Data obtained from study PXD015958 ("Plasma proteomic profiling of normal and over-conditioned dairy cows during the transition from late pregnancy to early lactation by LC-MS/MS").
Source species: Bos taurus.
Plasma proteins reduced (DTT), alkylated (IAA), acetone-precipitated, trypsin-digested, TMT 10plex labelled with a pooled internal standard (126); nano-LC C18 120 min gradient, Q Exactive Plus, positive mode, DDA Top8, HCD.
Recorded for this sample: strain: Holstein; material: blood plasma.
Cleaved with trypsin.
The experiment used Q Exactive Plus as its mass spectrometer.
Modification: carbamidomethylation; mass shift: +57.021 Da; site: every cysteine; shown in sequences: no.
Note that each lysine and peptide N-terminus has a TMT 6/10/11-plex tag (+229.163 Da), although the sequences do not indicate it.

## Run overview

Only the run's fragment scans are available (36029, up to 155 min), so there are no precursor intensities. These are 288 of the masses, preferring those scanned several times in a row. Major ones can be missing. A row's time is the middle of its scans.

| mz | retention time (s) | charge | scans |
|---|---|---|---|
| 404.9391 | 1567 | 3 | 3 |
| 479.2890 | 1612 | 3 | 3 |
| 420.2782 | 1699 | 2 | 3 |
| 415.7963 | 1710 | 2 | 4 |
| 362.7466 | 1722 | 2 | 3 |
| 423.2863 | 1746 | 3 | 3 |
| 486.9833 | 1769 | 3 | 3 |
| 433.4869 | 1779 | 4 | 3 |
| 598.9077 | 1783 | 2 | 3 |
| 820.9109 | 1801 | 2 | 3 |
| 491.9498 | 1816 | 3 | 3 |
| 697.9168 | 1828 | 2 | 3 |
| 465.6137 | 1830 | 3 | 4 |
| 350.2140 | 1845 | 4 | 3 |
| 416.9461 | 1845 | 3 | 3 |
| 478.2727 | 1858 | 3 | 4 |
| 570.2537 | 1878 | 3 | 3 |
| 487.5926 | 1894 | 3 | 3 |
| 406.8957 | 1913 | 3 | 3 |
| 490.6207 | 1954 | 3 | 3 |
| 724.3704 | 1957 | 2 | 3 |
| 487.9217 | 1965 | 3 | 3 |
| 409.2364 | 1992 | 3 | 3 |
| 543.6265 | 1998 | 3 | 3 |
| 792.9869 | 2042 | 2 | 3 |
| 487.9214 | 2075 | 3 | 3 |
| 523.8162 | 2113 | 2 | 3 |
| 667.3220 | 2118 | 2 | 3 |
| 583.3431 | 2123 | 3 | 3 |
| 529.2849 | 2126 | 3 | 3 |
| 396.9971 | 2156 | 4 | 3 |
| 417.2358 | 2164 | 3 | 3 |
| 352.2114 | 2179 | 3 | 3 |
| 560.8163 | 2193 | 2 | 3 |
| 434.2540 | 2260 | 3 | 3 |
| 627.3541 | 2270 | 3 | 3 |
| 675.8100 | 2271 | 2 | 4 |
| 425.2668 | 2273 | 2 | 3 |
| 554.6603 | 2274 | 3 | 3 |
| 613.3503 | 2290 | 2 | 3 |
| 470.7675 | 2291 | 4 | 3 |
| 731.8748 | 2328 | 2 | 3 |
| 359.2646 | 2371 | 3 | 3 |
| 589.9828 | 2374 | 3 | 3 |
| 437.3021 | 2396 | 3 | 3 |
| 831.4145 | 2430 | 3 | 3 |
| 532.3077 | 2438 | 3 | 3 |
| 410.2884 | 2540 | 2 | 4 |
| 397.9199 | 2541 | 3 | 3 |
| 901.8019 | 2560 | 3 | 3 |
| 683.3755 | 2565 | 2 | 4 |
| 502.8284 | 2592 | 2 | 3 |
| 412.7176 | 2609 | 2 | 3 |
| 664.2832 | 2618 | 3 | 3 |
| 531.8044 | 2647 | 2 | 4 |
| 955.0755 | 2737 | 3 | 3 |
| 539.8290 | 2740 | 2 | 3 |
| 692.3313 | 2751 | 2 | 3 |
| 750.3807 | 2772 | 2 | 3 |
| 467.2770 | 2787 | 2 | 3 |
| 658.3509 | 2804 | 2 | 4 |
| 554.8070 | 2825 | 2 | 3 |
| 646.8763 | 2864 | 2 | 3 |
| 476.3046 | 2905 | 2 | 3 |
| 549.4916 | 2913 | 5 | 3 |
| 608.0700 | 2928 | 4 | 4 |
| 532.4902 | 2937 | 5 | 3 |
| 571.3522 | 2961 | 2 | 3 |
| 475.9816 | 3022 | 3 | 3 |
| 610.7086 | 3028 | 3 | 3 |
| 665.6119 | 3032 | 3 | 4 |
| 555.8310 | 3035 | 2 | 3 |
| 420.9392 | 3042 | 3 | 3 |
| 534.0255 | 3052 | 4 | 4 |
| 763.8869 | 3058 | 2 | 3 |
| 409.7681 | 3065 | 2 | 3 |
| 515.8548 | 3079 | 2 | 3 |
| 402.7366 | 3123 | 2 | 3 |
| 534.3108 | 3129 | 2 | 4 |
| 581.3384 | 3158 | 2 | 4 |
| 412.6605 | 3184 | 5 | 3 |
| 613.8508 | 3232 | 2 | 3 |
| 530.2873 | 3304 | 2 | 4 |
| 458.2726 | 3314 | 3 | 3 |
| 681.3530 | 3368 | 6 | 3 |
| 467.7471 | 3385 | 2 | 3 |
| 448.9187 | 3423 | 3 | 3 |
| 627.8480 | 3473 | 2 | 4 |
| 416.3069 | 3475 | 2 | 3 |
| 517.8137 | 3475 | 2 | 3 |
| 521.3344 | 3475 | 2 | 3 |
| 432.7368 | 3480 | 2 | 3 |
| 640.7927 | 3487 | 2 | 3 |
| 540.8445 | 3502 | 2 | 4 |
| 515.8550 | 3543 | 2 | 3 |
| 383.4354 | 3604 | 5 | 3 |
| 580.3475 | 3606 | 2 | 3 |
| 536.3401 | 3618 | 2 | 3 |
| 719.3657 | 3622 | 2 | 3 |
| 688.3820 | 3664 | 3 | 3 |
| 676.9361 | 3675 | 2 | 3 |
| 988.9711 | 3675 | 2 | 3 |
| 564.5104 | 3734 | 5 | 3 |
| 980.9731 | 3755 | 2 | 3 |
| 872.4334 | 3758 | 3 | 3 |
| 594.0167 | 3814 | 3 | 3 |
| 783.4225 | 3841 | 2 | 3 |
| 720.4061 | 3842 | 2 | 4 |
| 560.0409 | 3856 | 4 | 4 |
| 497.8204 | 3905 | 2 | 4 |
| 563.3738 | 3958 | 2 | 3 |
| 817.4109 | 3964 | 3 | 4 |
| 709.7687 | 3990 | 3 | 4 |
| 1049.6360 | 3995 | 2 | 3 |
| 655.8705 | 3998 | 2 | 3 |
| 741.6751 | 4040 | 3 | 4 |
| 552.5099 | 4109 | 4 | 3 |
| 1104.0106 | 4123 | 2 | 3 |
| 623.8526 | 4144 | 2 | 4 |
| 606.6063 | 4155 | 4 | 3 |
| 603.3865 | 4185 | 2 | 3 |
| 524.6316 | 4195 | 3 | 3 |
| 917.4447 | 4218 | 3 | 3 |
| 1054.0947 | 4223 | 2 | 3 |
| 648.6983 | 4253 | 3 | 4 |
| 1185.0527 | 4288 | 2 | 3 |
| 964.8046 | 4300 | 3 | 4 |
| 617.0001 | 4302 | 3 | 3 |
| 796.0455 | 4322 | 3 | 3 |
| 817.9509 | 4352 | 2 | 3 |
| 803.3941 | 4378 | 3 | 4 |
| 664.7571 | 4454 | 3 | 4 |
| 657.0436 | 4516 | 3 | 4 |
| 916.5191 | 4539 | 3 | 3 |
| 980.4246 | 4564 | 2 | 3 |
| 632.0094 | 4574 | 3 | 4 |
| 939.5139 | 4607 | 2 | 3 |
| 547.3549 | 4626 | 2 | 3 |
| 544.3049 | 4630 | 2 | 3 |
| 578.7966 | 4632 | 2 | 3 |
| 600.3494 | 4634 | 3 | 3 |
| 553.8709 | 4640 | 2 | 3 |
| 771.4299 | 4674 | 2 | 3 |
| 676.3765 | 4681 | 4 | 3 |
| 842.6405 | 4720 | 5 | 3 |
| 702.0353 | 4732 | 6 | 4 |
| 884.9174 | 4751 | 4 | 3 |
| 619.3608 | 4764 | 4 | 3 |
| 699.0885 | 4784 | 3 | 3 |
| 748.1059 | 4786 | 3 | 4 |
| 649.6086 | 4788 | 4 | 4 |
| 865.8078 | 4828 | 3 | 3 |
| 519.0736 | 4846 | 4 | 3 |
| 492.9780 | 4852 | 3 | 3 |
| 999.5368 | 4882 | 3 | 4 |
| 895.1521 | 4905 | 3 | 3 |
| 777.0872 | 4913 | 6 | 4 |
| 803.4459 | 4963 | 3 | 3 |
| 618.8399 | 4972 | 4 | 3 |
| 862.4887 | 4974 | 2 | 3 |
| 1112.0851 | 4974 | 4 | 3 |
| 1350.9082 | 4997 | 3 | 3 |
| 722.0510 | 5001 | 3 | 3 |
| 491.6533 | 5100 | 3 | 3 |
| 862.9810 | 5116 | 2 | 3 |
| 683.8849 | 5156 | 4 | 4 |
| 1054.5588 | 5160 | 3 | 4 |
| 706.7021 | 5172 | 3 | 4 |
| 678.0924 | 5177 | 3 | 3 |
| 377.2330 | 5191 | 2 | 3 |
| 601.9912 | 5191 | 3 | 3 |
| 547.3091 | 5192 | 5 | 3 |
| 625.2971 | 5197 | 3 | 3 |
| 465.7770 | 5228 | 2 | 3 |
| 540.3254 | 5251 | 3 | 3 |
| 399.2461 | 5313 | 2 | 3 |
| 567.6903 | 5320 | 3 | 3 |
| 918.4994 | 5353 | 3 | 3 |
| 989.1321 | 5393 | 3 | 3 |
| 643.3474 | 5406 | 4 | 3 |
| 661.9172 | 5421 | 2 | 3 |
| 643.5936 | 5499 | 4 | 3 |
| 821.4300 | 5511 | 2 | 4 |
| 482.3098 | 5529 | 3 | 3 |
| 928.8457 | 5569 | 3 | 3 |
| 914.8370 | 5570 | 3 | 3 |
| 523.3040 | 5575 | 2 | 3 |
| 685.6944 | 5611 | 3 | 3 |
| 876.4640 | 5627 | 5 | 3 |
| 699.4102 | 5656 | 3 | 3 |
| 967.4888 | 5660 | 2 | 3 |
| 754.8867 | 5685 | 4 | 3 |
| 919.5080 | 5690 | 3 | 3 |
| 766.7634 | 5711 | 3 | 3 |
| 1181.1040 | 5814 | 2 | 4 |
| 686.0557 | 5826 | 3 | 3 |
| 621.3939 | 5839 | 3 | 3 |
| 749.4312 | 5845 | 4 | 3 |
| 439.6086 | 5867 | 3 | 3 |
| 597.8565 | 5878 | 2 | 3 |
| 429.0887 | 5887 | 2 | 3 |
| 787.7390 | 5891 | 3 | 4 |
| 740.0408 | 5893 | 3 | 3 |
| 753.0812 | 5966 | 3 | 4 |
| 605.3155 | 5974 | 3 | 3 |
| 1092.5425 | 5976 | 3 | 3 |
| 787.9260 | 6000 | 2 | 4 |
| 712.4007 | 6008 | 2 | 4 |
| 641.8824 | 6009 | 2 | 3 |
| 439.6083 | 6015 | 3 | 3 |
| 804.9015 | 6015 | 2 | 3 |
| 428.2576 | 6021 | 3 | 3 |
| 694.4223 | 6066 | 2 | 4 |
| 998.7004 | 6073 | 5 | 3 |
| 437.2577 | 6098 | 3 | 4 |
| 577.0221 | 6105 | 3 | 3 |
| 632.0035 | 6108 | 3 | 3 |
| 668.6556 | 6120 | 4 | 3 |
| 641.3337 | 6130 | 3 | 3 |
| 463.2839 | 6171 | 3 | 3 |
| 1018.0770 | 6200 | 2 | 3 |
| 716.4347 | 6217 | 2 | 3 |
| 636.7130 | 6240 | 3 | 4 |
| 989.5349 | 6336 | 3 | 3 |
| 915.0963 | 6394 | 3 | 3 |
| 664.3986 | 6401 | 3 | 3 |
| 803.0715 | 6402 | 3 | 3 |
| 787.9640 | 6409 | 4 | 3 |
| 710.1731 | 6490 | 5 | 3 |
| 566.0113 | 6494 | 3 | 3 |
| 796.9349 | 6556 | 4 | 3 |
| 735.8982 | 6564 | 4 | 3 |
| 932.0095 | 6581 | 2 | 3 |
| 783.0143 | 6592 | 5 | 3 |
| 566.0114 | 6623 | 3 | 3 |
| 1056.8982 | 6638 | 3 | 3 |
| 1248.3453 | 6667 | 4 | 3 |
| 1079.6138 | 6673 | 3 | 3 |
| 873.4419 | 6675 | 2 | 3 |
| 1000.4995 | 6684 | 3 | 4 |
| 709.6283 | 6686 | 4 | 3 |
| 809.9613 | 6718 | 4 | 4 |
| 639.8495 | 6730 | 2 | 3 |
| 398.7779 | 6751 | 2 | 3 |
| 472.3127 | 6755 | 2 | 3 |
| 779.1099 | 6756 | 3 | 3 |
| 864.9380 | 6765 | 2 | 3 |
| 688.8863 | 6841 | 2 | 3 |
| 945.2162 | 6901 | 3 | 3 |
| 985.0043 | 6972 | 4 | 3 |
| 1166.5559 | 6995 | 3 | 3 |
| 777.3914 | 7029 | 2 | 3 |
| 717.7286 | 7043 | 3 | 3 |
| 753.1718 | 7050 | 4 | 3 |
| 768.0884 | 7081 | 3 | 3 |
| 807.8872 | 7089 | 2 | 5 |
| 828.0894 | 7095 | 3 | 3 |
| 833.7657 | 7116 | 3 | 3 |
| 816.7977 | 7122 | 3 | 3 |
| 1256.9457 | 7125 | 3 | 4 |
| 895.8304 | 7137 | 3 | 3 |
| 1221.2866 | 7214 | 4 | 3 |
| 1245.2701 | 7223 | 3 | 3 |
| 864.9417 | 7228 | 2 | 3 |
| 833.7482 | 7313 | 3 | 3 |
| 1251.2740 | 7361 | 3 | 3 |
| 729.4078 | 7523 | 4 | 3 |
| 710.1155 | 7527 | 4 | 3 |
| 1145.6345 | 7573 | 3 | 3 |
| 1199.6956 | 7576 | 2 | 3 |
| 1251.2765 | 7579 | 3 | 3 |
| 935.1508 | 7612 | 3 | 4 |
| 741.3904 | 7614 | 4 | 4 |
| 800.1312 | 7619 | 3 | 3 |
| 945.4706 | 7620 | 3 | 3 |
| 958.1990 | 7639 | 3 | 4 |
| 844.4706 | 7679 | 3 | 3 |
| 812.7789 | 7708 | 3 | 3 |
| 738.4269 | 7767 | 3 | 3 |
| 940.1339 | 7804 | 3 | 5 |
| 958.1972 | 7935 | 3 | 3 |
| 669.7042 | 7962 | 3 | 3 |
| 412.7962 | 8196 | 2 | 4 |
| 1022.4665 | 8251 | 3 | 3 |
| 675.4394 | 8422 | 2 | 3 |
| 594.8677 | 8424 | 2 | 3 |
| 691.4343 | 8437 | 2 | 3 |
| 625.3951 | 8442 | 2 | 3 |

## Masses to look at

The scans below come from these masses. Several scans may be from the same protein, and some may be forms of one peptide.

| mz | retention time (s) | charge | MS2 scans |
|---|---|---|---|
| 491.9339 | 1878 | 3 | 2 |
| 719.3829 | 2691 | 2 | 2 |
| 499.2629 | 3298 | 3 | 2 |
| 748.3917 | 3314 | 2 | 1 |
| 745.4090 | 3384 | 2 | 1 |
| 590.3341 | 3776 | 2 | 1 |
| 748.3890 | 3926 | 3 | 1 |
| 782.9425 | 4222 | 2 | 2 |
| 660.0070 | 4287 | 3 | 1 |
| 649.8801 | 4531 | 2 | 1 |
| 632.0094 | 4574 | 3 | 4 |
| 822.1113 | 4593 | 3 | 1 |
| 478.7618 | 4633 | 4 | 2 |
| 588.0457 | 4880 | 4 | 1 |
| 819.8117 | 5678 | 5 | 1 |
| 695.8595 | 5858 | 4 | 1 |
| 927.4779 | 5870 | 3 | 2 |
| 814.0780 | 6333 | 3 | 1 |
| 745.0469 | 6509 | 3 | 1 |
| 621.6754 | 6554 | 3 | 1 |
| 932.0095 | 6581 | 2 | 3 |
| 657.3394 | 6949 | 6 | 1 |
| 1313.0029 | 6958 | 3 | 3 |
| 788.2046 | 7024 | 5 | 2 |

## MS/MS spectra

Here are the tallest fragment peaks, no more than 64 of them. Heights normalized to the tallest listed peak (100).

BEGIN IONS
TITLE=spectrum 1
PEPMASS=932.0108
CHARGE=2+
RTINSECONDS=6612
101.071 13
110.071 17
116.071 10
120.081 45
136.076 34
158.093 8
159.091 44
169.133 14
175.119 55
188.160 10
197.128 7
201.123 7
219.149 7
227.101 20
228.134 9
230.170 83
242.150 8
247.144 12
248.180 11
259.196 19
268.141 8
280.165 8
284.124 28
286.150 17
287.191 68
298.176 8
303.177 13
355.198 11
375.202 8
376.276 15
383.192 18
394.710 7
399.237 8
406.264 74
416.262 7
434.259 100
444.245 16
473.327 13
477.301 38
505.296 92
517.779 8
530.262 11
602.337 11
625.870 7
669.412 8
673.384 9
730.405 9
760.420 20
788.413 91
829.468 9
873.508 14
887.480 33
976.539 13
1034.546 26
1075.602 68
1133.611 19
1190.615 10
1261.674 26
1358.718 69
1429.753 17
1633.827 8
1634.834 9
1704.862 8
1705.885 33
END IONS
Best hit: GFAPADVFVQWLQR (near certain, 99%)
Annotation: 175.119 y1 | 303.177 y2 | 416.262 y3 | 602.337 y4 | 730.405 y5 | 829.468 y6 | 976.539 y7 | 1075.602 y8 | 1358.718 y11 | 1429.753 y12 | 287.191 b1 | 434.259 b2 | 505.296 b3 | 673.384 b5 | 788.413 b6 | 887.480 b7 | 1034.546 b8 | 1133.611 b9 | 1261.674 b10 | 158.093 y1-NH3 | 286.150 y2-NH3 | 399.237 y3-NH3 | 259.196 a1 | 406.264 a2 | 477.301 a3 | 760.420 a6 | 219.149 internal-VF-CO | 228.134 internal-VQ | 242.150 internal-LQ | 247.144 internal-VF | 284.124 internal-PAD | 375.202 internal-FVQ | 383.192 internal-PADV | 530.262 internal-PADVF | 101.071 Q immonium | 120.081 F immonium | 159.091 W immonium | 230.170 tag ion

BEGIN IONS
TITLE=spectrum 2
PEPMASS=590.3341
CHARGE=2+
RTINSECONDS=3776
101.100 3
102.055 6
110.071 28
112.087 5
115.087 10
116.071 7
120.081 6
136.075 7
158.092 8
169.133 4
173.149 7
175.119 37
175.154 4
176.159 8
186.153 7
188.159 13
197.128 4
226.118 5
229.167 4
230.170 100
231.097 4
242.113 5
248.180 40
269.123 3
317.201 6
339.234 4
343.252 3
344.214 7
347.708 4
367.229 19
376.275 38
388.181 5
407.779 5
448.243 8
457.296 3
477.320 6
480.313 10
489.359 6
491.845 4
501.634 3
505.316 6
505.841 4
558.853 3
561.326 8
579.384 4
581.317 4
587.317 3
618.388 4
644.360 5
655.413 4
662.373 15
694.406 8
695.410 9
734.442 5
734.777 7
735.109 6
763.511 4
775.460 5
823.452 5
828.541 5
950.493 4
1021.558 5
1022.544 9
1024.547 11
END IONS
Best hit: SMLTITER (near certain, 99%)
Annotation: 175.119 y1 | 317.201 b1 | 448.243 b2 | 561.326 b3 | 662.373 b4 | 775.460 b5 | 158.092 y1-NH3 | 388.181 y3-NH3 | 644.360 b4-H2O | 102.055 E immonium | 112.087 R-NH3 immonium | 230.170 tag ion

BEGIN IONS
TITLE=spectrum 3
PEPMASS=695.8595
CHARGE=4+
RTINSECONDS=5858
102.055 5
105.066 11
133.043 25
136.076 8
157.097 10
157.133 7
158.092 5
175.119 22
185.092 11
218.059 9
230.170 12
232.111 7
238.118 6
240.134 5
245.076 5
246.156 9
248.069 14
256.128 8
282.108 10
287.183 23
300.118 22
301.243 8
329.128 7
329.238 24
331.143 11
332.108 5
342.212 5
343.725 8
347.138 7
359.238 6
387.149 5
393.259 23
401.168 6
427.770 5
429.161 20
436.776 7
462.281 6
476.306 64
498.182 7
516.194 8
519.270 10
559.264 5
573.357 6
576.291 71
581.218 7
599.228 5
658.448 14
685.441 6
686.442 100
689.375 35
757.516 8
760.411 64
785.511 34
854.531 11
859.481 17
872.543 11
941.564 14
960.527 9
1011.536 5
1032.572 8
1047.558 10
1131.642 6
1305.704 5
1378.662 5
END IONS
Best hit: VFPLVSCVSSPSDESTVALGCLAR (near certain, 99%)
Annotation: 175.119 y1 | 246.156 y2 | 359.238 y3 | 519.270 y4 | 576.291 y5 | 689.375 y6 | 760.411 y7 | 859.481 y8 | 960.527 y9 | 1047.558 y10 | 1378.662 y13 | 329.238 b1 | 476.306 b2 | 573.357 b3 | 686.442 b4 | 785.511 b5 | 872.543 b6 | 1032.572 b7 | 1131.642 b8 | 1305.704 b10 | 158.092 y1-NH3 | 342.212 y3-NH3 | 559.264 y5-NH3 | 854.531 b6-H2O | 301.243 a1 | 658.448 a4 | 757.516 a5 | 157.097 internal-SP-CO | 185.092 internal-SP | 218.059 internal-GC | 245.076 internal-DE | 248.069 internal-SC | 282.108 internal-PSD-H2O | 300.118 internal-PSD | 329.128 internal-VSC-H2O | 331.143 internal-LGC | 332.108 internal-SDE | 347.138 internal-VSC | 387.149 internal-SPSD | 429.161 internal-PSDE | 516.194 internal-PSDES | 102.055 E immonium | 133.043 C(cam) immonium | 230.170 tag ion

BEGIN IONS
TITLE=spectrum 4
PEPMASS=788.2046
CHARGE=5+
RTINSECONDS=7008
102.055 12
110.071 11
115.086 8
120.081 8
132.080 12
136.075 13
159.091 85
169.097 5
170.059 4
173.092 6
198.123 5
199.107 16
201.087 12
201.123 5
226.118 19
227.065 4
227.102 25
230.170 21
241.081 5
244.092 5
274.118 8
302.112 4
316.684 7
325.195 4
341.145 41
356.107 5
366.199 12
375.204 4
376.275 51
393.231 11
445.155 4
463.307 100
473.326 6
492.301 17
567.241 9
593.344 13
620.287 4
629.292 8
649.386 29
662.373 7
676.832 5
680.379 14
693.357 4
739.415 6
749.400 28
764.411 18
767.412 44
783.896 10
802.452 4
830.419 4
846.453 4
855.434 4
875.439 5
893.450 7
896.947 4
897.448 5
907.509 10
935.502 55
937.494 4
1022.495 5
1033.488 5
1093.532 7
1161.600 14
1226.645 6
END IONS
Best hit: YVTSSPAPEPQDPSVYFVHSILTVAEEDWSK (very likely, 90%)
Annotation: 376.275 y1 | 463.307 y2 | 649.386 y3 | 325.195 y3(2+) | 764.411 y4 | 893.450 y5 | 1022.495 y6 | 1093.532 y7 | 393.231 b1 | 492.301 b2 | 593.344 b3 | 680.379 b4 | 767.412 b5 | 935.502 b7 | 1161.600 b9 | 316.684 y3-NH3(2+) | 875.439 y5-H2O | 662.373 b4-H2O | 749.400 b5-H2O | 846.453 b6-H2O | 739.415 a5 | 907.509 a7 | 169.097 internal-PA | 173.092 internal-AE-CO | 198.123 internal-PQ-CO | 199.107 internal-PE-CO | 201.087 internal-AE | 201.123 internal-VT | 226.118 internal-PQ | 227.102 internal-PE | 244.092 internal-QD | 274.118 internal-WS | 302.112 internal-DW | 341.145 internal-PQD | 445.155 internal-AEED | 567.241 internal-PEPQD | 693.357 internal-PSVYFV | 102.055 E immonium | 110.071 H immonium | 120.081 F immonium | 136.075 Y immonium | 159.091 W immonium | 230.170 tag ion

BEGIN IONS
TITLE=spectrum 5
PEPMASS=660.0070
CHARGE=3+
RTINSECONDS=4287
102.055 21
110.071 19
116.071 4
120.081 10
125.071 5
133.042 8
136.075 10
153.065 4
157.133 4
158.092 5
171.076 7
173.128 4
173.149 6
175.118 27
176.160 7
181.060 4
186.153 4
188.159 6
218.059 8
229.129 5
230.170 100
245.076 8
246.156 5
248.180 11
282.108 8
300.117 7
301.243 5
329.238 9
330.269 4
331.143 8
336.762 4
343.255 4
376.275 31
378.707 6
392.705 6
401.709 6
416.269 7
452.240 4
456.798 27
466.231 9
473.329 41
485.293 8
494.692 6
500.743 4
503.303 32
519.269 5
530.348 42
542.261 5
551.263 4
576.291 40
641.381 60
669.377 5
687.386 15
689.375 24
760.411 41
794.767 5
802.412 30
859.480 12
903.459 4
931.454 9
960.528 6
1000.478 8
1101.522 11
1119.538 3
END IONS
Compared with scan 3, this peptide measures about 802.41 Da lighter. Shared peaks include scan 3's y1, y2, y4, y5, y6, y7, y8 and y9. Moved by the same mass: that scan's b10 to 503.303 (b3 here).
Best hit: VSSPSDESTVALGCLAR (near certain, 99%)
Annotation: 175.118 y1 | 246.156 y2 | 519.269 y4 | 576.291 y5 | 689.375 y6 | 760.411 y7 | 859.480 y8 | 960.528 y9 | 329.238 b1 | 416.269 b2 | 503.303 b3 | 687.386 b5 | 802.412 b6 | 931.454 b7 | 1119.538 b9 | 158.092 y1-NH3 | 229.129 y2-NH3 | 485.293 b3-H2O | 669.377 b5-H2O | 1000.478 b8-H2O | 1101.522 b9-H2O | 301.243 a1 | 903.459 a7 | 282.108 internal-PSD-H2O | 300.117 internal-PSD | 331.143 internal-LGC | 102.055 E immonium | 133.042 C(cam) immonium | 230.170 tag ion

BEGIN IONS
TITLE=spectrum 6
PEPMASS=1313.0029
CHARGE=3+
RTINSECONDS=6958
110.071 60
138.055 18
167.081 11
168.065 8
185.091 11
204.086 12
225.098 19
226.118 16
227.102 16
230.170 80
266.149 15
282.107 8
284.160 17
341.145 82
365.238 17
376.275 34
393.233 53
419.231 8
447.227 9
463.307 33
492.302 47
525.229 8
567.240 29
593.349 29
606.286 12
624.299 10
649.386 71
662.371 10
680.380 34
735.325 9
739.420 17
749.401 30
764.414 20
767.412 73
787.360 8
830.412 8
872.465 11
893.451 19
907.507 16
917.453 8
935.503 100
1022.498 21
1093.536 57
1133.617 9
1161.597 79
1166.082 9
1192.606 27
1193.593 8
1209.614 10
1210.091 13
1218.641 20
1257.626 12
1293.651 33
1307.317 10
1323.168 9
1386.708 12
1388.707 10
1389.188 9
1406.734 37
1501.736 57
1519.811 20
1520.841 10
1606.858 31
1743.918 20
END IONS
Same neutral mass as scan 4, at another charge. Shared peaks include scan 4's b9, y1, y2, y3, y4, y5, y6 and y7.
Best hit: YVTSSPAPEPQDPSVYFVHSILTVAEEDWSK (near certain, 99%)
Annotation: 376.275 y1 | 463.307 y2 | 649.386 y3 | 764.414 y4 | 893.451 y5 | 447.227 y5(2+) | 1022.498 y6 | 1093.536 y7 | 1192.606 y8 | 1293.651 y9 | 1406.734 y10 | 1519.811 y11 | 1606.858 y12 | 1743.918 y13 | 872.465 y13(2+) | 1218.641 y19(2+) | 1388.707 y22(2+) | 393.233 b1 | 492.302 b2 | 593.349 b3 | 680.380 b4 | 767.412 b5 | 935.503 b7 | 1161.597 b9 | 1386.708 b11 | 1501.736 b12 | 1166.082 b19(2+) | 662.371 b4-H2O | 749.401 b5-H2O | 1257.626 b21-NH3(2+) | 365.238 a1 | 739.420 a5 | 907.507 a7 | 1307.317 precursor-NH3(3+) | 167.081 internal-SP-H2O | 185.091 internal-SP | 225.098 internal-HS | 226.118 internal-PQ | 227.102 internal-PE | 266.149 internal-PAP | 284.160 internal-PSV | 341.145 internal-PQD | 525.229 internal-PQDPS | 567.240 internal-PEPQD | 624.299 internal-PQDPSV | 110.071 H immonium | 230.170 tag ion

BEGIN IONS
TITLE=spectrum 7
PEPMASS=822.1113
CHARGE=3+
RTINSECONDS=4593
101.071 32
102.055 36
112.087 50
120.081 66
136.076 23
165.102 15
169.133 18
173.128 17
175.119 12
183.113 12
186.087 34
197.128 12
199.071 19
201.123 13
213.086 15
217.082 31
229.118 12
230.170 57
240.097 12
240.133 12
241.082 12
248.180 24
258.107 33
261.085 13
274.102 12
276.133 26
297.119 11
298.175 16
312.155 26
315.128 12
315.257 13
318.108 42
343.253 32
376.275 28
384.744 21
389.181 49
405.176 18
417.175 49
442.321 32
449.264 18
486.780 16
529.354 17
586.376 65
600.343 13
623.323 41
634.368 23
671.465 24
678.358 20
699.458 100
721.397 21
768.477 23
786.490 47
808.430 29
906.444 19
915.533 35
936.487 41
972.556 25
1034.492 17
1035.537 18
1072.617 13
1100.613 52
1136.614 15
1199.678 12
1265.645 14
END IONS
Best hit: IVSGISEGQVETVQ(deam)SSPITFR (likely, 80%)
Annotation: 175.119 y1 | 1035.537 y9 | 1265.645 y11 | 343.253 b1 | 442.321 b2 | 529.354 b3 | 586.376 b4 | 699.458 b5 | 786.490 b6 | 915.533 b7 | 972.556 b8 | 1100.613 b9 | 1199.678 b10 | 768.477 b6-H2O | 315.257 a1 | 671.465 a5 | 1072.617 a9 | 274.102 internal-SEG | 297.119 internal-EGQ-H2O | 298.175 internal-SPI | 315.128 internal-EGQ | 101.071 Q immonium | 102.055 E immonium | 112.087 R-NH3 immonium | 120.081 F immonium | 230.170 tag ion

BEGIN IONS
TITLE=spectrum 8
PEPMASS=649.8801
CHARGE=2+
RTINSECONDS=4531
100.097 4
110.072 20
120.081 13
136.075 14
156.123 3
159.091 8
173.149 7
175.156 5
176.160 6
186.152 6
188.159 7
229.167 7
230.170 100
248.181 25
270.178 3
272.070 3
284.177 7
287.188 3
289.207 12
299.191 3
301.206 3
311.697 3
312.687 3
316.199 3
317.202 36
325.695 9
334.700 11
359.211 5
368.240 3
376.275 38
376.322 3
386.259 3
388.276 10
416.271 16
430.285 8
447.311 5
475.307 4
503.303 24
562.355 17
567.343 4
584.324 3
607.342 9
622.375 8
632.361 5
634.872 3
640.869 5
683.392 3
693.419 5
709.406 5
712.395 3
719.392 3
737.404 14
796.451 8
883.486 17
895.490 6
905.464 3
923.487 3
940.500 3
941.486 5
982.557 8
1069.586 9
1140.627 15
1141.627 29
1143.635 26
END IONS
Best hit: SVSFSWK (very likely, 95%)
Annotation: 376.275 y1 | 562.355 y2 | 796.451 y4 | 883.486 y5 | 982.557 y6 | 317.202 b1 | 416.271 b2 | 503.303 b3 | 737.404 b5 | 923.487 b6 | 632.361 b4-H2O | 719.392 b5-H2O | 905.464 b6-H2O | 289.207 a1 | 388.276 a2 | 475.307 a3 | 709.406 a5 | 895.490 a6 | 640.869 precursor-H2O(2+) | 120.081 F immonium | 159.091 W immonium | 230.170 tag ion

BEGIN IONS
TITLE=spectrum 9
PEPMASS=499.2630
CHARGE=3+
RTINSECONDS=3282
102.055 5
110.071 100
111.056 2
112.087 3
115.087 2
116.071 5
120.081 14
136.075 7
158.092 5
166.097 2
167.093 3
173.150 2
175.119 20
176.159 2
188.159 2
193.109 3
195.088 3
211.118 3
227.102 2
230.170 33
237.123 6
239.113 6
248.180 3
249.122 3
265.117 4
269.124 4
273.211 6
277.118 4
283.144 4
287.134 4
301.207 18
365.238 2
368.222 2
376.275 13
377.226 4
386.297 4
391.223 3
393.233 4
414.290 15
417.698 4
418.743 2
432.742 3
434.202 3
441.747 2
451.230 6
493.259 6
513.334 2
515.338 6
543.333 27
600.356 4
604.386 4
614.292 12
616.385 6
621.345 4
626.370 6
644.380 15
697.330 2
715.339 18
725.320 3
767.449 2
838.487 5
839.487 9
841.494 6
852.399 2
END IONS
Best hit: ALETHTYFER (near certain, 99%)
Annotation: 175.119 y1 | 451.230 y3 | 614.292 y4 | 715.339 y5 | 852.399 y6 | 301.207 b1 | 414.290 b2 | 543.333 b3 | 644.380 b4 | 391.223 b5(2+) | 441.747 b6(2+) | 158.092 y1-NH3 | 287.134 y2-NH3 | 434.202 y3-NH3 | 697.330 y5-H2O | 417.698 y6-H2O(2+) | 626.370 b4-H2O | 432.742 b6-H2O(2+) | 273.211 a1 | 386.297 a2 | 515.338 a3 | 616.385 a4 | 493.259 precursor-H2O(3+) | 211.118 internal-TH-CO | 237.123 internal-TY-CO | 239.113 internal-TH | 249.122 internal-FE-CO | 265.117 internal-TY | 277.118 internal-FE | 102.055 E immonium | 110.071 H immonium | 112.087 R-NH3 immonium | 120.081 F immonium | 136.075 Y immonium | 230.170 tag ion

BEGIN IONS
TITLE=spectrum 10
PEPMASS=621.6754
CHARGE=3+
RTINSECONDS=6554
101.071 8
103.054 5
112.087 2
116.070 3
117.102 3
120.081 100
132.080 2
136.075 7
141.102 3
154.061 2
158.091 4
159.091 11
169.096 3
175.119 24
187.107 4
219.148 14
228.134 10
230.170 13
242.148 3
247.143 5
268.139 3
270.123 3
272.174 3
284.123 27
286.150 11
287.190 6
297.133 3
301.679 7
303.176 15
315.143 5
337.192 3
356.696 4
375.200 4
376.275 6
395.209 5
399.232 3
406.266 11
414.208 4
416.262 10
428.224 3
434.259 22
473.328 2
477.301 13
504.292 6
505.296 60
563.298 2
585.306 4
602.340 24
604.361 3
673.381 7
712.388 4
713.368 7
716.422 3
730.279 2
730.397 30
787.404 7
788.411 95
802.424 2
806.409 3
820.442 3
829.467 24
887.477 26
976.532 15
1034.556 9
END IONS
The same neutral mass as scan 1, in a different charge state. Shared peaks include scan 1's b7, b8, y1, y2, y3, y5, y6 and y7.
Best hit: GFAPADVFVQWLQR (near certain, 99%)
Annotation: 175.119 y1 | 303.176 y2 | 416.262 y3 | 730.397 y5 | 829.467 y6 | 976.532 y7 | 287.190 b1 | 434.259 b2 | 505.296 b3 | 673.381 b5 | 788.411 b6 | 887.477 b7 | 1034.556 b8 | 158.091 y1-NH3 | 286.150 y2-NH3 | 399.232 y3-NH3 | 585.306 y4-NH3 | 713.368 y5-NH3 | 406.266 a2 | 477.301 a3 | 141.102 internal-AP-CO | 169.096 internal-AP | 219.148 internal-VF-CO | 228.134 internal-VQ | 242.148 internal-LQ | 247.143 internal-VF | 284.123 internal-PAD | 315.143 internal-QW | 375.200 internal-FVQ | 101.071 Q immonium | 112.087 R-NH3 immonium | 120.081 F immonium | 159.091 W immonium | 230.170 tag ion

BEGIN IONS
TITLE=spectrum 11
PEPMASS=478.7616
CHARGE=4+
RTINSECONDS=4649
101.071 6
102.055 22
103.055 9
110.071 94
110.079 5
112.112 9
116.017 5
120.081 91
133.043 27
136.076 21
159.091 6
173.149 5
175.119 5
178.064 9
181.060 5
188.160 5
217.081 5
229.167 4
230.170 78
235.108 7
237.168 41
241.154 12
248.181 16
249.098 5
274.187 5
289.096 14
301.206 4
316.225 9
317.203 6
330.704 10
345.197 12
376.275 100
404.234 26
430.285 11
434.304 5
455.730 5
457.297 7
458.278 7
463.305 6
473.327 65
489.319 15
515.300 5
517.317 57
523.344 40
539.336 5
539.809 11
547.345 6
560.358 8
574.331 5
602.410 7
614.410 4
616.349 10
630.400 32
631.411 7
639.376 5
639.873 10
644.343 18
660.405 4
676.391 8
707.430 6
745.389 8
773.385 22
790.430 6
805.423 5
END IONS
Best hit: SSLICQATDFSPK (near certain, 99%)
Annotation: 376.275 y1 | 473.327 y2 | 237.168 y2(2+) | 560.358 y3 | 707.430 y4 | 317.203 b1 | 404.234 b2 | 517.317 b3 | 630.400 b4 | 790.430 b5 | 805.423 y5-NH3 | 489.319 a3 | 602.410 a4 | 217.081 internal-TD | 235.108 internal-FS | 289.096 internal-CQ | 101.071 Q immonium | 120.081 F immonium | 133.043 C(cam) immonium | 230.170 tag ion

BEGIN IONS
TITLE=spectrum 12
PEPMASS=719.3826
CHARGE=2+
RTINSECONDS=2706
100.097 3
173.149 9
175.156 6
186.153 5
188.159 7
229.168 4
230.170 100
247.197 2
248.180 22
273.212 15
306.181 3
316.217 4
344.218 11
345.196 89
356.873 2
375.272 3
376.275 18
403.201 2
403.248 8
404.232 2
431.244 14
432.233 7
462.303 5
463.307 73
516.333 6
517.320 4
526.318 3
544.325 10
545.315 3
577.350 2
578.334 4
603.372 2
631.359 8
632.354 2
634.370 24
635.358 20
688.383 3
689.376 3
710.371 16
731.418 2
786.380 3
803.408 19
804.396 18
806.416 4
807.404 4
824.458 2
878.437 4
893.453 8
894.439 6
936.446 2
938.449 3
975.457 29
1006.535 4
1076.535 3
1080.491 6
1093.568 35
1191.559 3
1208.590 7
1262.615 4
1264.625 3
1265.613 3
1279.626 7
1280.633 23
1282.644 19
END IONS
Best hit: NSLSGDGN(deam)SK (very likely, 90%); or N(deam)SLSGDGNSK (long shot, 10%)
Localization is not certain.
Annotation (best match): 376.275 y1 | 463.307 y2 | 578.334 y3 | 635.358 y4 | 807.404 y6 | 894.439 y7 | 431.244 b2 | 544.325 b3 | 631.359 b4 | 688.383 b5 | 803.408 b6 | 975.457 b8 | 1076.535 y9-H2O | 526.318 b3-H2O | 786.380 b6-NH3 | 316.217 a1 | 403.248 a2 | 516.333 a3 | 710.371 precursor-H2O(2+) | 230.170 tag ion

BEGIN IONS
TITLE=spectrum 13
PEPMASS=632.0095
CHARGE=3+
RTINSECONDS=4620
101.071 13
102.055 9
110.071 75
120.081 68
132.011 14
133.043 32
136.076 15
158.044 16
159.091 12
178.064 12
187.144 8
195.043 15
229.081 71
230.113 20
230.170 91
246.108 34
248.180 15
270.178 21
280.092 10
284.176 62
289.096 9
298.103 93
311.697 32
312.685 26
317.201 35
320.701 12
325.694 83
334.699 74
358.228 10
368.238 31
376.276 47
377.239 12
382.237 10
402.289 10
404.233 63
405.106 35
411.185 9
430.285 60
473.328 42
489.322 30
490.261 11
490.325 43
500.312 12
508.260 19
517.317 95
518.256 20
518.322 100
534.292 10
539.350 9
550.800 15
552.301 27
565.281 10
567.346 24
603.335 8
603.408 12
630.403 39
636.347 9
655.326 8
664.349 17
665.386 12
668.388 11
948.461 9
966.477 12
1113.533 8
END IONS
Best hit: SSLICQATDFS(-h2o)PK (long shot, 30%); or SSLICQATD(-h2o)FSPK (long shot, 30%); or SSLICQAT(-h2o)DFSPK (long shot, 25%)
Localization is not certain.
Annotation (best match): 376.276 y1 | 473.328 y2 | 317.201 b1 | 404.233 b2 | 517.317 b3 | 630.403 b4 | 489.322 a3 | 101.071 Q immonium | 120.081 F immonium | 133.043 C(cam) immonium | 230.170 tag ion

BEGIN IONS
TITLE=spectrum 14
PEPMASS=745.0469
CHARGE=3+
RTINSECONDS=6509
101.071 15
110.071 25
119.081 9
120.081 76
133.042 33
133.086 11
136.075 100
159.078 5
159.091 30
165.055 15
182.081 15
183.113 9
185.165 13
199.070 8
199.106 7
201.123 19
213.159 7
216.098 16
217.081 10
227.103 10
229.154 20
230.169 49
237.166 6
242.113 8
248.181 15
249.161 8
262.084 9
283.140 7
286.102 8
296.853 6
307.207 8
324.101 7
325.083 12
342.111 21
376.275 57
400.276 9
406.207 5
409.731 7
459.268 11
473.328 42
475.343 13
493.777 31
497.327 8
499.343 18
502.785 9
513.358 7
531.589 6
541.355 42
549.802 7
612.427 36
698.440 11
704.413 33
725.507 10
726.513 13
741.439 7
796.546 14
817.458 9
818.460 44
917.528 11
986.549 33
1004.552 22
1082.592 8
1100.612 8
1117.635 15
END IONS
Best hit: PTLYNVSLVLSDTASTCY (very likely, 90%)
Annotation: 182.081 y1 | 342.111 y2 | 541.355 b3 | 704.413 b4 | 818.460 b5 | 917.528 b6 | 1004.552 b7 | 1117.635 b8 | 324.101 y2-H2O | 986.549 b7-H2O | 1100.612 b8-NH3 | 400.276 a2 | 513.358 a3 | 133.042 C(cam) immonium | 136.075 Y immonium | 230.169 tag ion

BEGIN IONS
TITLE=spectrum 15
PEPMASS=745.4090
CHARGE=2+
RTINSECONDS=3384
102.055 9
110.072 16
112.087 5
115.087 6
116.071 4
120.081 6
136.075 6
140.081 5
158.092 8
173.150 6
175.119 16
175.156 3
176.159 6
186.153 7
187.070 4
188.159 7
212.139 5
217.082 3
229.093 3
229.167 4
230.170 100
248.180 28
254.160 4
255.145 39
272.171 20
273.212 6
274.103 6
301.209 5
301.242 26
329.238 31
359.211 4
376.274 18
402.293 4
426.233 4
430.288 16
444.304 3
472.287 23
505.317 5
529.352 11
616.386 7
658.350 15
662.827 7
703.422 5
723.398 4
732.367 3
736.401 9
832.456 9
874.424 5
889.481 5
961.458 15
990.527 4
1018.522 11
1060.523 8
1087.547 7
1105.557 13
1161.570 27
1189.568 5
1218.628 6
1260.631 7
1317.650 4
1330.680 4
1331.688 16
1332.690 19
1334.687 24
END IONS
Best hit: VTVSSEGESLPR (near certain, 99%)
Annotation: 175.119 y1 | 272.171 y2 | 472.287 y4 | 658.350 y6 | 874.424 y8 | 961.458 y9 | 1060.523 y10 | 1161.570 y11 | 329.238 b1 | 430.288 b2 | 529.352 b3 | 616.386 b4 | 703.422 b5 | 832.456 b6 | 889.481 b7 | 1018.522 b8 | 1105.557 b9 | 1218.628 b10 | 158.092 y1-NH3 | 254.160 y2-H2O | 255.145 y2-NH3 | 1087.547 b9-H2O | 301.242 a1 | 402.293 a2 | 990.527 a8 | 736.401 precursor-H2O(2+) | 187.070 internal-EG | 217.082 internal-SE | 274.103 internal-SEG | 102.055 E immonium | 112.087 R-NH3 immonium | 230.170 tag ion

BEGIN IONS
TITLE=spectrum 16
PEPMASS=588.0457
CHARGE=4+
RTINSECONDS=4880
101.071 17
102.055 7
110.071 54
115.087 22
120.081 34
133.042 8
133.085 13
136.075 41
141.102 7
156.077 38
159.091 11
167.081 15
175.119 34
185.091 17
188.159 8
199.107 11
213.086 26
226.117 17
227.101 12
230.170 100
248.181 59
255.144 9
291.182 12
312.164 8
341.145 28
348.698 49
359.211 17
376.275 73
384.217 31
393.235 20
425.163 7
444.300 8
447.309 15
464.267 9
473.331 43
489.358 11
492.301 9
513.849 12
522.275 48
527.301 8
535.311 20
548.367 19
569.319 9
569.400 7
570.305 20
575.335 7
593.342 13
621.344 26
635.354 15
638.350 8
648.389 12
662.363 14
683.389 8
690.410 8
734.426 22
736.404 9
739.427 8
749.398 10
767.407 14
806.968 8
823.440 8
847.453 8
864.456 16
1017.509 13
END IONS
Against scan 4, this peptide measures about 1587.83 Da lighter. Shared peaks include that scan's b1, b2, b3 and b5.
Best hit: YVTSSPAPEPQDPSVYFVH (likely, 80%)
Annotation: 156.077 y1 | 255.144 y2 | 393.235 b1 | 492.301 b2 | 593.342 b3 | 767.407 b5 | 864.456 b6 | 575.335 b3-H2O | 662.363 b4-H2O | 749.398 b5-H2O | 341.145 internal-PQD | 101.071 Q immonium | 102.055 E immonium | 110.071 H immonium | 120.081 F immonium | 136.075 Y immonium | 230.170 tag ion

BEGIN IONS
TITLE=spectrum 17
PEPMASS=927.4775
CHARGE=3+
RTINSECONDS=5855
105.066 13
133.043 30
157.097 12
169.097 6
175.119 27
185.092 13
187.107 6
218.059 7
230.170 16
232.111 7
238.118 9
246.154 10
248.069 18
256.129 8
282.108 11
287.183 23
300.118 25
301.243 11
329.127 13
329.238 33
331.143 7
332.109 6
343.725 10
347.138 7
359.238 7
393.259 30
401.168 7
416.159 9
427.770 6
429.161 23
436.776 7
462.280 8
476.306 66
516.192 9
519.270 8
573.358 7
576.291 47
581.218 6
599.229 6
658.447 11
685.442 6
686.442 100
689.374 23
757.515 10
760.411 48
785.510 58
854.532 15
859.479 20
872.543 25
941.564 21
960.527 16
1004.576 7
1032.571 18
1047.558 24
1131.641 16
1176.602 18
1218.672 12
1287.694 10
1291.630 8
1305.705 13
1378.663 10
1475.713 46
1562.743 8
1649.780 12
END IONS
The same neutral mass as scan 3, in a different charge state and at about the same time. The peaks in common include scan 3's y4, y5, y6, y7, y8, y9, y10 and y13.
Best hit: VFPLVSCVSSPSDESTVALGCLAR (near certain, 99%)
Annotation: 175.119 y1 | 246.154 y2 | 359.238 y3 | 519.270 y4 | 576.291 y5 | 689.374 y6 | 760.411 y7 | 859.479 y8 | 960.527 y9 | 1047.558 y10 | 1176.602 y11 | 1291.630 y12 | 1378.663 y13 | 1475.713 y14 | 1562.743 y15 | 1649.780 y16 | 329.238 b1 | 476.306 b2 | 573.358 b3 | 686.442 b4 | 785.510 b5 | 872.543 b6 | 1032.571 b7 | 1131.641 b8 | 1218.672 b9 | 1305.705 b10 | 854.532 b6-H2O | 1287.694 b10-H2O | 301.243 a1 | 658.447 a4 | 757.515 a5 | 1004.576 a7 | 157.097 internal-SP-CO | 169.097 internal-VS-H2O | 185.092 internal-SP | 187.107 internal-VS | 218.059 internal-GC | 248.069 internal-SC | 282.108 internal-PSD-H2O | 300.118 internal-PSD | 329.127 internal-VSC-H2O | 331.143 internal-LGC | 332.109 internal-SDE | 347.138 internal-VSC | 429.161 internal-PSDE | 516.192 internal-PSDES | 133.043 C(cam) immonium | 230.170 tag ion

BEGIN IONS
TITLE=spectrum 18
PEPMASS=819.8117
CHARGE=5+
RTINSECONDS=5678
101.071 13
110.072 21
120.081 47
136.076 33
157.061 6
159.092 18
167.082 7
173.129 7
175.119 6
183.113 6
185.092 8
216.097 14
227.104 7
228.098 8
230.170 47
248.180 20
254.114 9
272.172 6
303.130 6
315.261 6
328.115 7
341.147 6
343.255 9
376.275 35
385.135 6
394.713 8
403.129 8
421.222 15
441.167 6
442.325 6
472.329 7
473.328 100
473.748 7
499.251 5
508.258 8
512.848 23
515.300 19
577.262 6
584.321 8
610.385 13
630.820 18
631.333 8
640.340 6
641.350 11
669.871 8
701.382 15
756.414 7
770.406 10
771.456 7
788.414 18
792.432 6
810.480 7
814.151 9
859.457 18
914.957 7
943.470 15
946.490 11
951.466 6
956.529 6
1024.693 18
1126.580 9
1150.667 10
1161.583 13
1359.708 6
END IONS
Best hit: DGLWSASSQVVLPSSSTFQ(deam)GPDDYLVCEVQHPK isolated at M+2 (toss-up, 50%); or DGLWSASSQVVLPSSSTFQGPDDYLVCEVQHPK isolated at M+3 (long shot, 35%)
Either deamidation, or the instrument picked a heavier isotope.
Annotation (best match): 376.275 y1 | 473.328 y2 | 610.385 y3 | 1126.580 y7 | 669.871 y9(2+) | 914.957 y13(2+) | 943.470 y14(2+) | 515.300 b3 | 701.382 b4 | 788.414 b5 | 859.457 b6 | 946.490 b7 | 1161.583 b9 | 1359.708 b11 | 770.406 b5-H2O | 167.082 internal-PS-H2O | 185.092 internal-PS | 216.097 internal-SQ | 303.130 internal-SSQ | 328.115 internal-PDD | 385.135 internal-GPDD | 101.071 Q immonium | 110.072 H immonium | 120.081 F immonium | 136.076 Y immonium | 159.092 W immonium | 230.170 tag ion

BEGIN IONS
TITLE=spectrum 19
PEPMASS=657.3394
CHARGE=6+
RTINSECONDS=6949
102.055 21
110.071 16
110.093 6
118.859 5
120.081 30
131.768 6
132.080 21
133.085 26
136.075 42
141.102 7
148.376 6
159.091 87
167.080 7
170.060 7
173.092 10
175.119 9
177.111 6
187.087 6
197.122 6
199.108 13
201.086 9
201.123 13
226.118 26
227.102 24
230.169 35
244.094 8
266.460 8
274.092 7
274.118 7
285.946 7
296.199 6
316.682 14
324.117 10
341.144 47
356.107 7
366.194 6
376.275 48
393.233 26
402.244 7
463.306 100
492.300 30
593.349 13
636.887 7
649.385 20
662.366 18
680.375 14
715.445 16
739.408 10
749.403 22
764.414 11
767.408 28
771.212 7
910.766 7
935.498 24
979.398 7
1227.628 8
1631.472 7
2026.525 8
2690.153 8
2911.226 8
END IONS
Best hit: YVTSSPAPEPQDPSVYFVHSILTVAEEDWSK isolated at M+2 (very likely, 90%)
Annotation: 376.275 y1 | 463.306 y2 | 649.385 y3 | 764.414 y4 | 393.233 b1 | 492.300 b2 | 593.349 b3 | 680.375 b4 | 767.408 b5 | 935.498 b7 | 316.682 y3-NH3(2+) | 662.366 b4-H2O | 749.403 b5-H2O | 173.092 internal-AE-CO | 199.108 internal-PE-CO | 201.086 internal-AE | 201.123 internal-VT | 226.118 internal-PQ | 227.102 internal-PE | 244.094 internal-QD | 274.118 internal-WS | 341.144 internal-PQD | 102.055 E immonium | 110.071 H immonium | 120.081 F immonium | 136.075 Y immonium | 159.091 W immonium | 230.169 tag ion

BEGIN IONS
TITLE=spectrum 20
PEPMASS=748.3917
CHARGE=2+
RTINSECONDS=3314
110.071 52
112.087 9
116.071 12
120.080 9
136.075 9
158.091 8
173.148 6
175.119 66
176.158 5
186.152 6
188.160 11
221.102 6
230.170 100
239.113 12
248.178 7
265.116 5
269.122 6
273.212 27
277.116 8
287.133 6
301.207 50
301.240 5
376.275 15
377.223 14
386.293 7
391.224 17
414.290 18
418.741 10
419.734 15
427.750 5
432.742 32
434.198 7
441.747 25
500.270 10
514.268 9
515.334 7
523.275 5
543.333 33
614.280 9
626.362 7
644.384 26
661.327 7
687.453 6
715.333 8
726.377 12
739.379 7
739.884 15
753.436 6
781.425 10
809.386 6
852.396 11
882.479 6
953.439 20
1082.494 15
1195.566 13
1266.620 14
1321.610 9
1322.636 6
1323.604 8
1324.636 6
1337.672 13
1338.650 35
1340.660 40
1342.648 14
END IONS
Same neutral mass as scan 9, in a different charge state. Recurring here: scan 9's b2, b3, b4, b5(2+), b6(2+), y1, y5 and y6.
Best hit: ALETHTYFER (near certain, 99%)
Annotation: 175.119 y1 | 715.333 y5 | 852.396 y6 | 953.439 y7 | 1082.494 y8 | 1195.566 y9 | 301.207 b1 | 414.290 b2 | 543.333 b3 | 644.384 b4 | 781.425 b5 | 391.224 b5(2+) | 882.479 b6 | 441.747 b6(2+) | 523.275 b7(2+) | 661.327 b9(2+) | 158.091 y1-NH3 | 287.133 y2-NH3 | 434.198 y3-NH3 | 626.362 b4-H2O | 432.742 b6-H2O(2+) | 514.268 b7-H2O(2+) | 273.212 a1 | 386.293 a2 | 515.334 a3 | 739.379 precursor-H2O(2+) | 739.884 precursor-NH3(2+) | 221.102 internal-TH-H2O | 239.113 internal-TH | 265.116 internal-TY | 277.116 internal-FE | 110.071 H immonium | 112.087 R-NH3 immonium | 120.080 F immonium | 136.075 Y immonium | 230.170 tag ion

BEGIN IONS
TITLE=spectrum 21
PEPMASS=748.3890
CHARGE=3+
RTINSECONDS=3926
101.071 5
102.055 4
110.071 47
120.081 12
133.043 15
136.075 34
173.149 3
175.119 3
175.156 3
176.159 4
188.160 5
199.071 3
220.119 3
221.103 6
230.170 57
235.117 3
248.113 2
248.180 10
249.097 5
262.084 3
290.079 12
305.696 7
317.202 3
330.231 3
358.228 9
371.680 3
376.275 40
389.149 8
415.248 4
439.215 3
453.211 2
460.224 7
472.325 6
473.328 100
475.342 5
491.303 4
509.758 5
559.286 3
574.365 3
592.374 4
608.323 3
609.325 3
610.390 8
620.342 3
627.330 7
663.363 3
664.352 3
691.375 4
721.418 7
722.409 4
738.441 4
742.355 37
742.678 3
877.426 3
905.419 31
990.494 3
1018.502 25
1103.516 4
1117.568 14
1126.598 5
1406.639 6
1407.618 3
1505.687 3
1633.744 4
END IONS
Best hit: QGPDDYLVCEVQHPK (near certain, 99%)
Annotation: 376.275 y1 | 473.328 y2 | 610.390 y3 | 305.696 y3(2+) | 738.441 y4 | 1126.598 y7 | 358.228 b1 | 415.248 b2 | 627.330 b4 | 742.355 b5 | 905.419 b6 | 1018.502 b7 | 1117.568 b8 | 1406.639 b10 | 592.374 y3-H2O | 721.418 y4-NH3 | 609.325 b4-H2O | 330.231 a1 | 877.426 a6 | 235.117 internal-HP | 262.084 internal-CE-CO | 290.079 internal-CE | 389.149 internal-VCE | 101.071 Q immonium | 102.055 E immonium | 110.071 H immonium | 133.043 C(cam) immonium | 136.075 Y immonium | 230.170 tag ion

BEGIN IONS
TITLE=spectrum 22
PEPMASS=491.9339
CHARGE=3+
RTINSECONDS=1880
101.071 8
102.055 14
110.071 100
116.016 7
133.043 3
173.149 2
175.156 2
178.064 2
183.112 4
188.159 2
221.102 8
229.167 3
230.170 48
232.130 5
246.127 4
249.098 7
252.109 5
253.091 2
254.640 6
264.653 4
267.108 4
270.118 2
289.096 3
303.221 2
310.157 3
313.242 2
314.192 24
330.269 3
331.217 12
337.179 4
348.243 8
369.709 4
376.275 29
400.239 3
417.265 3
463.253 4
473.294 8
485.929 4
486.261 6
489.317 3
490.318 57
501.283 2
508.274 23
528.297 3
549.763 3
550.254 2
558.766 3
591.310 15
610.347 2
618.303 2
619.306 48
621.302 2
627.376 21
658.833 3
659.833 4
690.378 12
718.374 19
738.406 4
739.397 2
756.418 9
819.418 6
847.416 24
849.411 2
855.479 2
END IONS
Best hit: TCQVEHNK (near certain, 99%)
Annotation: 376.275 y1 | 490.318 y2 | 627.376 y3 | 314.192 y3(2+) | 756.418 y4 | 855.479 y5 | 331.217 b1 | 619.306 b3 | 718.374 b4 | 847.416 b5 | 549.763 b7(2+) | 473.294 y2-NH3 | 610.347 y3-NH3 | 738.406 y4-H2O | 739.397 y4-NH3 | 369.709 y4-H2O(2+) | 303.221 a1 | 463.253 a2 | 591.310 a3 | 690.378 a4 | 819.418 a5 | 485.929 precursor-H2O(3+) | 486.261 precursor-NH3(3+) | 249.098 internal-EH-H2O | 252.109 internal-HN | 267.108 internal-EH | 289.096 internal-CQ | 101.071 Q immonium | 102.055 E immonium | 110.071 H immonium | 133.043 C(cam) immonium | 230.170 tag ion

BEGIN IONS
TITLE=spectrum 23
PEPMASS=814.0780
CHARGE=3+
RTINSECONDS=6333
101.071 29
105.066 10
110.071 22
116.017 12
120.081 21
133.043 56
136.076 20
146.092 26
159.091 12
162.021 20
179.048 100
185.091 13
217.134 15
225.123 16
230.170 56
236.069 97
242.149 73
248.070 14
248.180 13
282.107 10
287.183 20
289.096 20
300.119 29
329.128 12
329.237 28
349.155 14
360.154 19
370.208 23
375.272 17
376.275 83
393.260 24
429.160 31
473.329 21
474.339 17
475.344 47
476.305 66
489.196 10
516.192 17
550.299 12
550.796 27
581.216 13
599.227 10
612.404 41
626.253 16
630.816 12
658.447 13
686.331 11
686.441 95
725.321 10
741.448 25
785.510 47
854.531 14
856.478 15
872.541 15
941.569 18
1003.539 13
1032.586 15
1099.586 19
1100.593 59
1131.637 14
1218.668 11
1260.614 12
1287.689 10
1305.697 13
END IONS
Compared with scan 3, the neutral mass is about 340.20 Da lighter. The peaks in common include scan 3's b1, b2, b4, b5, b6, b8 and b10.
Best hit: VFPLVSCVSSPSDESTVALGC (very likely, 90%)
Annotation: 179.048 y1 | 236.069 y2 | 349.155 y3 | 329.237 b1 | 476.305 b2 | 686.441 b4 | 785.510 b5 | 872.541 b6 | 1131.637 b8 | 1218.668 b9 | 1305.697 b10 | 854.531 b6-H2O | 1287.689 b10-H2O | 658.447 a4 | 242.149 internal-ALG | 282.107 internal-PSD-H2O | 300.119 internal-PSD | 429.160 internal-PSDE | 516.192 internal-PSDES | 120.081 F immonium | 133.043 C(cam) immonium | 230.170 tag ion

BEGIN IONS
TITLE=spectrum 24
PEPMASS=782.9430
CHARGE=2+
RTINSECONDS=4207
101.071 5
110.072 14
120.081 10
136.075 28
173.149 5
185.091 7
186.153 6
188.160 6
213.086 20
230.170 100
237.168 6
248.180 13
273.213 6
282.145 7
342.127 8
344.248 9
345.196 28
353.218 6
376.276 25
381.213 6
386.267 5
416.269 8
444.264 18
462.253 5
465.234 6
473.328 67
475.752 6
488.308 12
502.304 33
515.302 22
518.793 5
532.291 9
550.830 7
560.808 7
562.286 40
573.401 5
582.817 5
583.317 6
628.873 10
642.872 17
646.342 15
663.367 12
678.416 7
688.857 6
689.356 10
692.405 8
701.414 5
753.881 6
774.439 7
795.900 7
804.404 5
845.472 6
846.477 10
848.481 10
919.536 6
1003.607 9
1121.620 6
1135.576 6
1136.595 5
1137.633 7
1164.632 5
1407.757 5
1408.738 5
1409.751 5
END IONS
Best hit: DVAMKPPSVY (near certain, 99%)
Annotation: 465.234 y4 | 562.286 y5 | 919.536 y6 | 1121.620 y8 | 345.196 b1 | 444.264 b2 | 515.302 b3 | 646.342 b4 | 1003.607 b5 | 502.304 b5(2+) | 550.830 b6(2+) | 642.872 b8(2+) | 692.405 b9(2+) | 416.269 a2 | 282.145 internal-PPS | 381.213 internal-PPSV | 136.075 Y immonium | 230.170 tag ion

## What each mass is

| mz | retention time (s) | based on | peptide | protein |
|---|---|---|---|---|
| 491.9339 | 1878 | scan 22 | TCQVEHNK | Ig mu chain C region (A0A3Q1M032) |
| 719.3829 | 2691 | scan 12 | NSLSGDGN(deam)SK (site uncertain) | Ig mu chain C region (A0A3Q1M032) |
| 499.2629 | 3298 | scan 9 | ALETHTYFER | Ig mu chain C region (A0A3Q1M032) |
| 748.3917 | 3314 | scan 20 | ALETHTYFER | Ig mu chain C region (A0A3Q1M032) |
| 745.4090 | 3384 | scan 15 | VTVSSEGESLPR | a variant or close relative of Ig mu chain C region (A0A3Q1M032) |
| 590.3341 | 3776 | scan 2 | SMLTITER | Ig mu chain C region (A0A3Q1M032) |
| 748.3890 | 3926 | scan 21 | QGPDDYLVCEVQHPK | Ig mu chain C region (A0A3Q1M032) |
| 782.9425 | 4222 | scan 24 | DVAMKPPSVY | Ig mu chain C region (A0A3Q1M032) |
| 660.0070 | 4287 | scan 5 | VSSPSDESTVALGCLAR | Ig mu chain C region (A0A3Q1M032) |
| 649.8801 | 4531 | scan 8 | SVSFSWK | Ig mu chain C region (A0A3Q1M032) |
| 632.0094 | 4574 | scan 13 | SSLICQATDFS(-h2o)PK (site uncertain) | Ig mu chain C region (A0A3Q1M032) |
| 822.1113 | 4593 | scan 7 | IVSGISEGQVETVQ(deam)SSPITFR (uncertain) | Ig mu chain C region (A0A3Q1M032), if the peptide is right |
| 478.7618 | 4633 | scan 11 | SSLICQATDFSPK | Ig mu chain C region (A0A3Q1M032) |
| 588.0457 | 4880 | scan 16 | YVTSSPAPEPQDPSVYFVH (uncertain) | Ig mu chain C region (A0A3Q1M032), if the peptide is right |
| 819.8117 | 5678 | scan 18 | DGLWSASSQVVLPSSSTFQ(deam)GPDDYLVCEVQHPK isolated at M+2 (uncertain) | a variant or close relative of Ig mu chain C region (A0A3Q1M032) |
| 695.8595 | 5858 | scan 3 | VFPLVSCVSSPSDESTVALGCLAR | Ig mu chain C region (A0A3Q1M032) |
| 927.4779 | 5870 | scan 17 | VFPLVSCVSSPSDESTVALGCLAR | Ig mu chain C region (A0A3Q1M032) |
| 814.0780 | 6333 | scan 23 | VFPLVSCVSSPSDESTVALGC | Ig mu chain C region (A0A3Q1M032) |
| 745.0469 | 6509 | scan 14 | PTLYNVSLVLSDTASTCY | Ig mu chain C region (A0A3Q1M032) |
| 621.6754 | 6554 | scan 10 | GFAPADVFVQWLQR | Ig mu chain C region (A0A3Q1M032) |
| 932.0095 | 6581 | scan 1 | GFAPADVFVQWLQR | Ig mu chain C region (A0A3Q1M032) |
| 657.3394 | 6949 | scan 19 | YVTSSPAPEPQDPSVYFVHSILTVAEEDWSK isolated at M+2 | Ig mu chain C region (A0A3Q1M032) |
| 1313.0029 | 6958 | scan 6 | YVTSSPAPEPQDPSVYFVHSILTVAEEDWSK | Ig mu chain C region (A0A3Q1M032) |
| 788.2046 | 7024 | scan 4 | YVTSSPAPEPQDPSVYFVHSILTVAEEDWSK | Ig mu chain C region (A0A3Q1M032) |

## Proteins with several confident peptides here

- Scans 1, 2, 3, 4, 5, 6, 8, 9, 10, 11, 12, 13, 14, 15, 17, 18, 19, 20, 21, 22, 23 and 24: 16 peptides of Ig mu chain C region (A0A3Q1M032) or of its close relatives. Scans 7 and 16 may belong here too.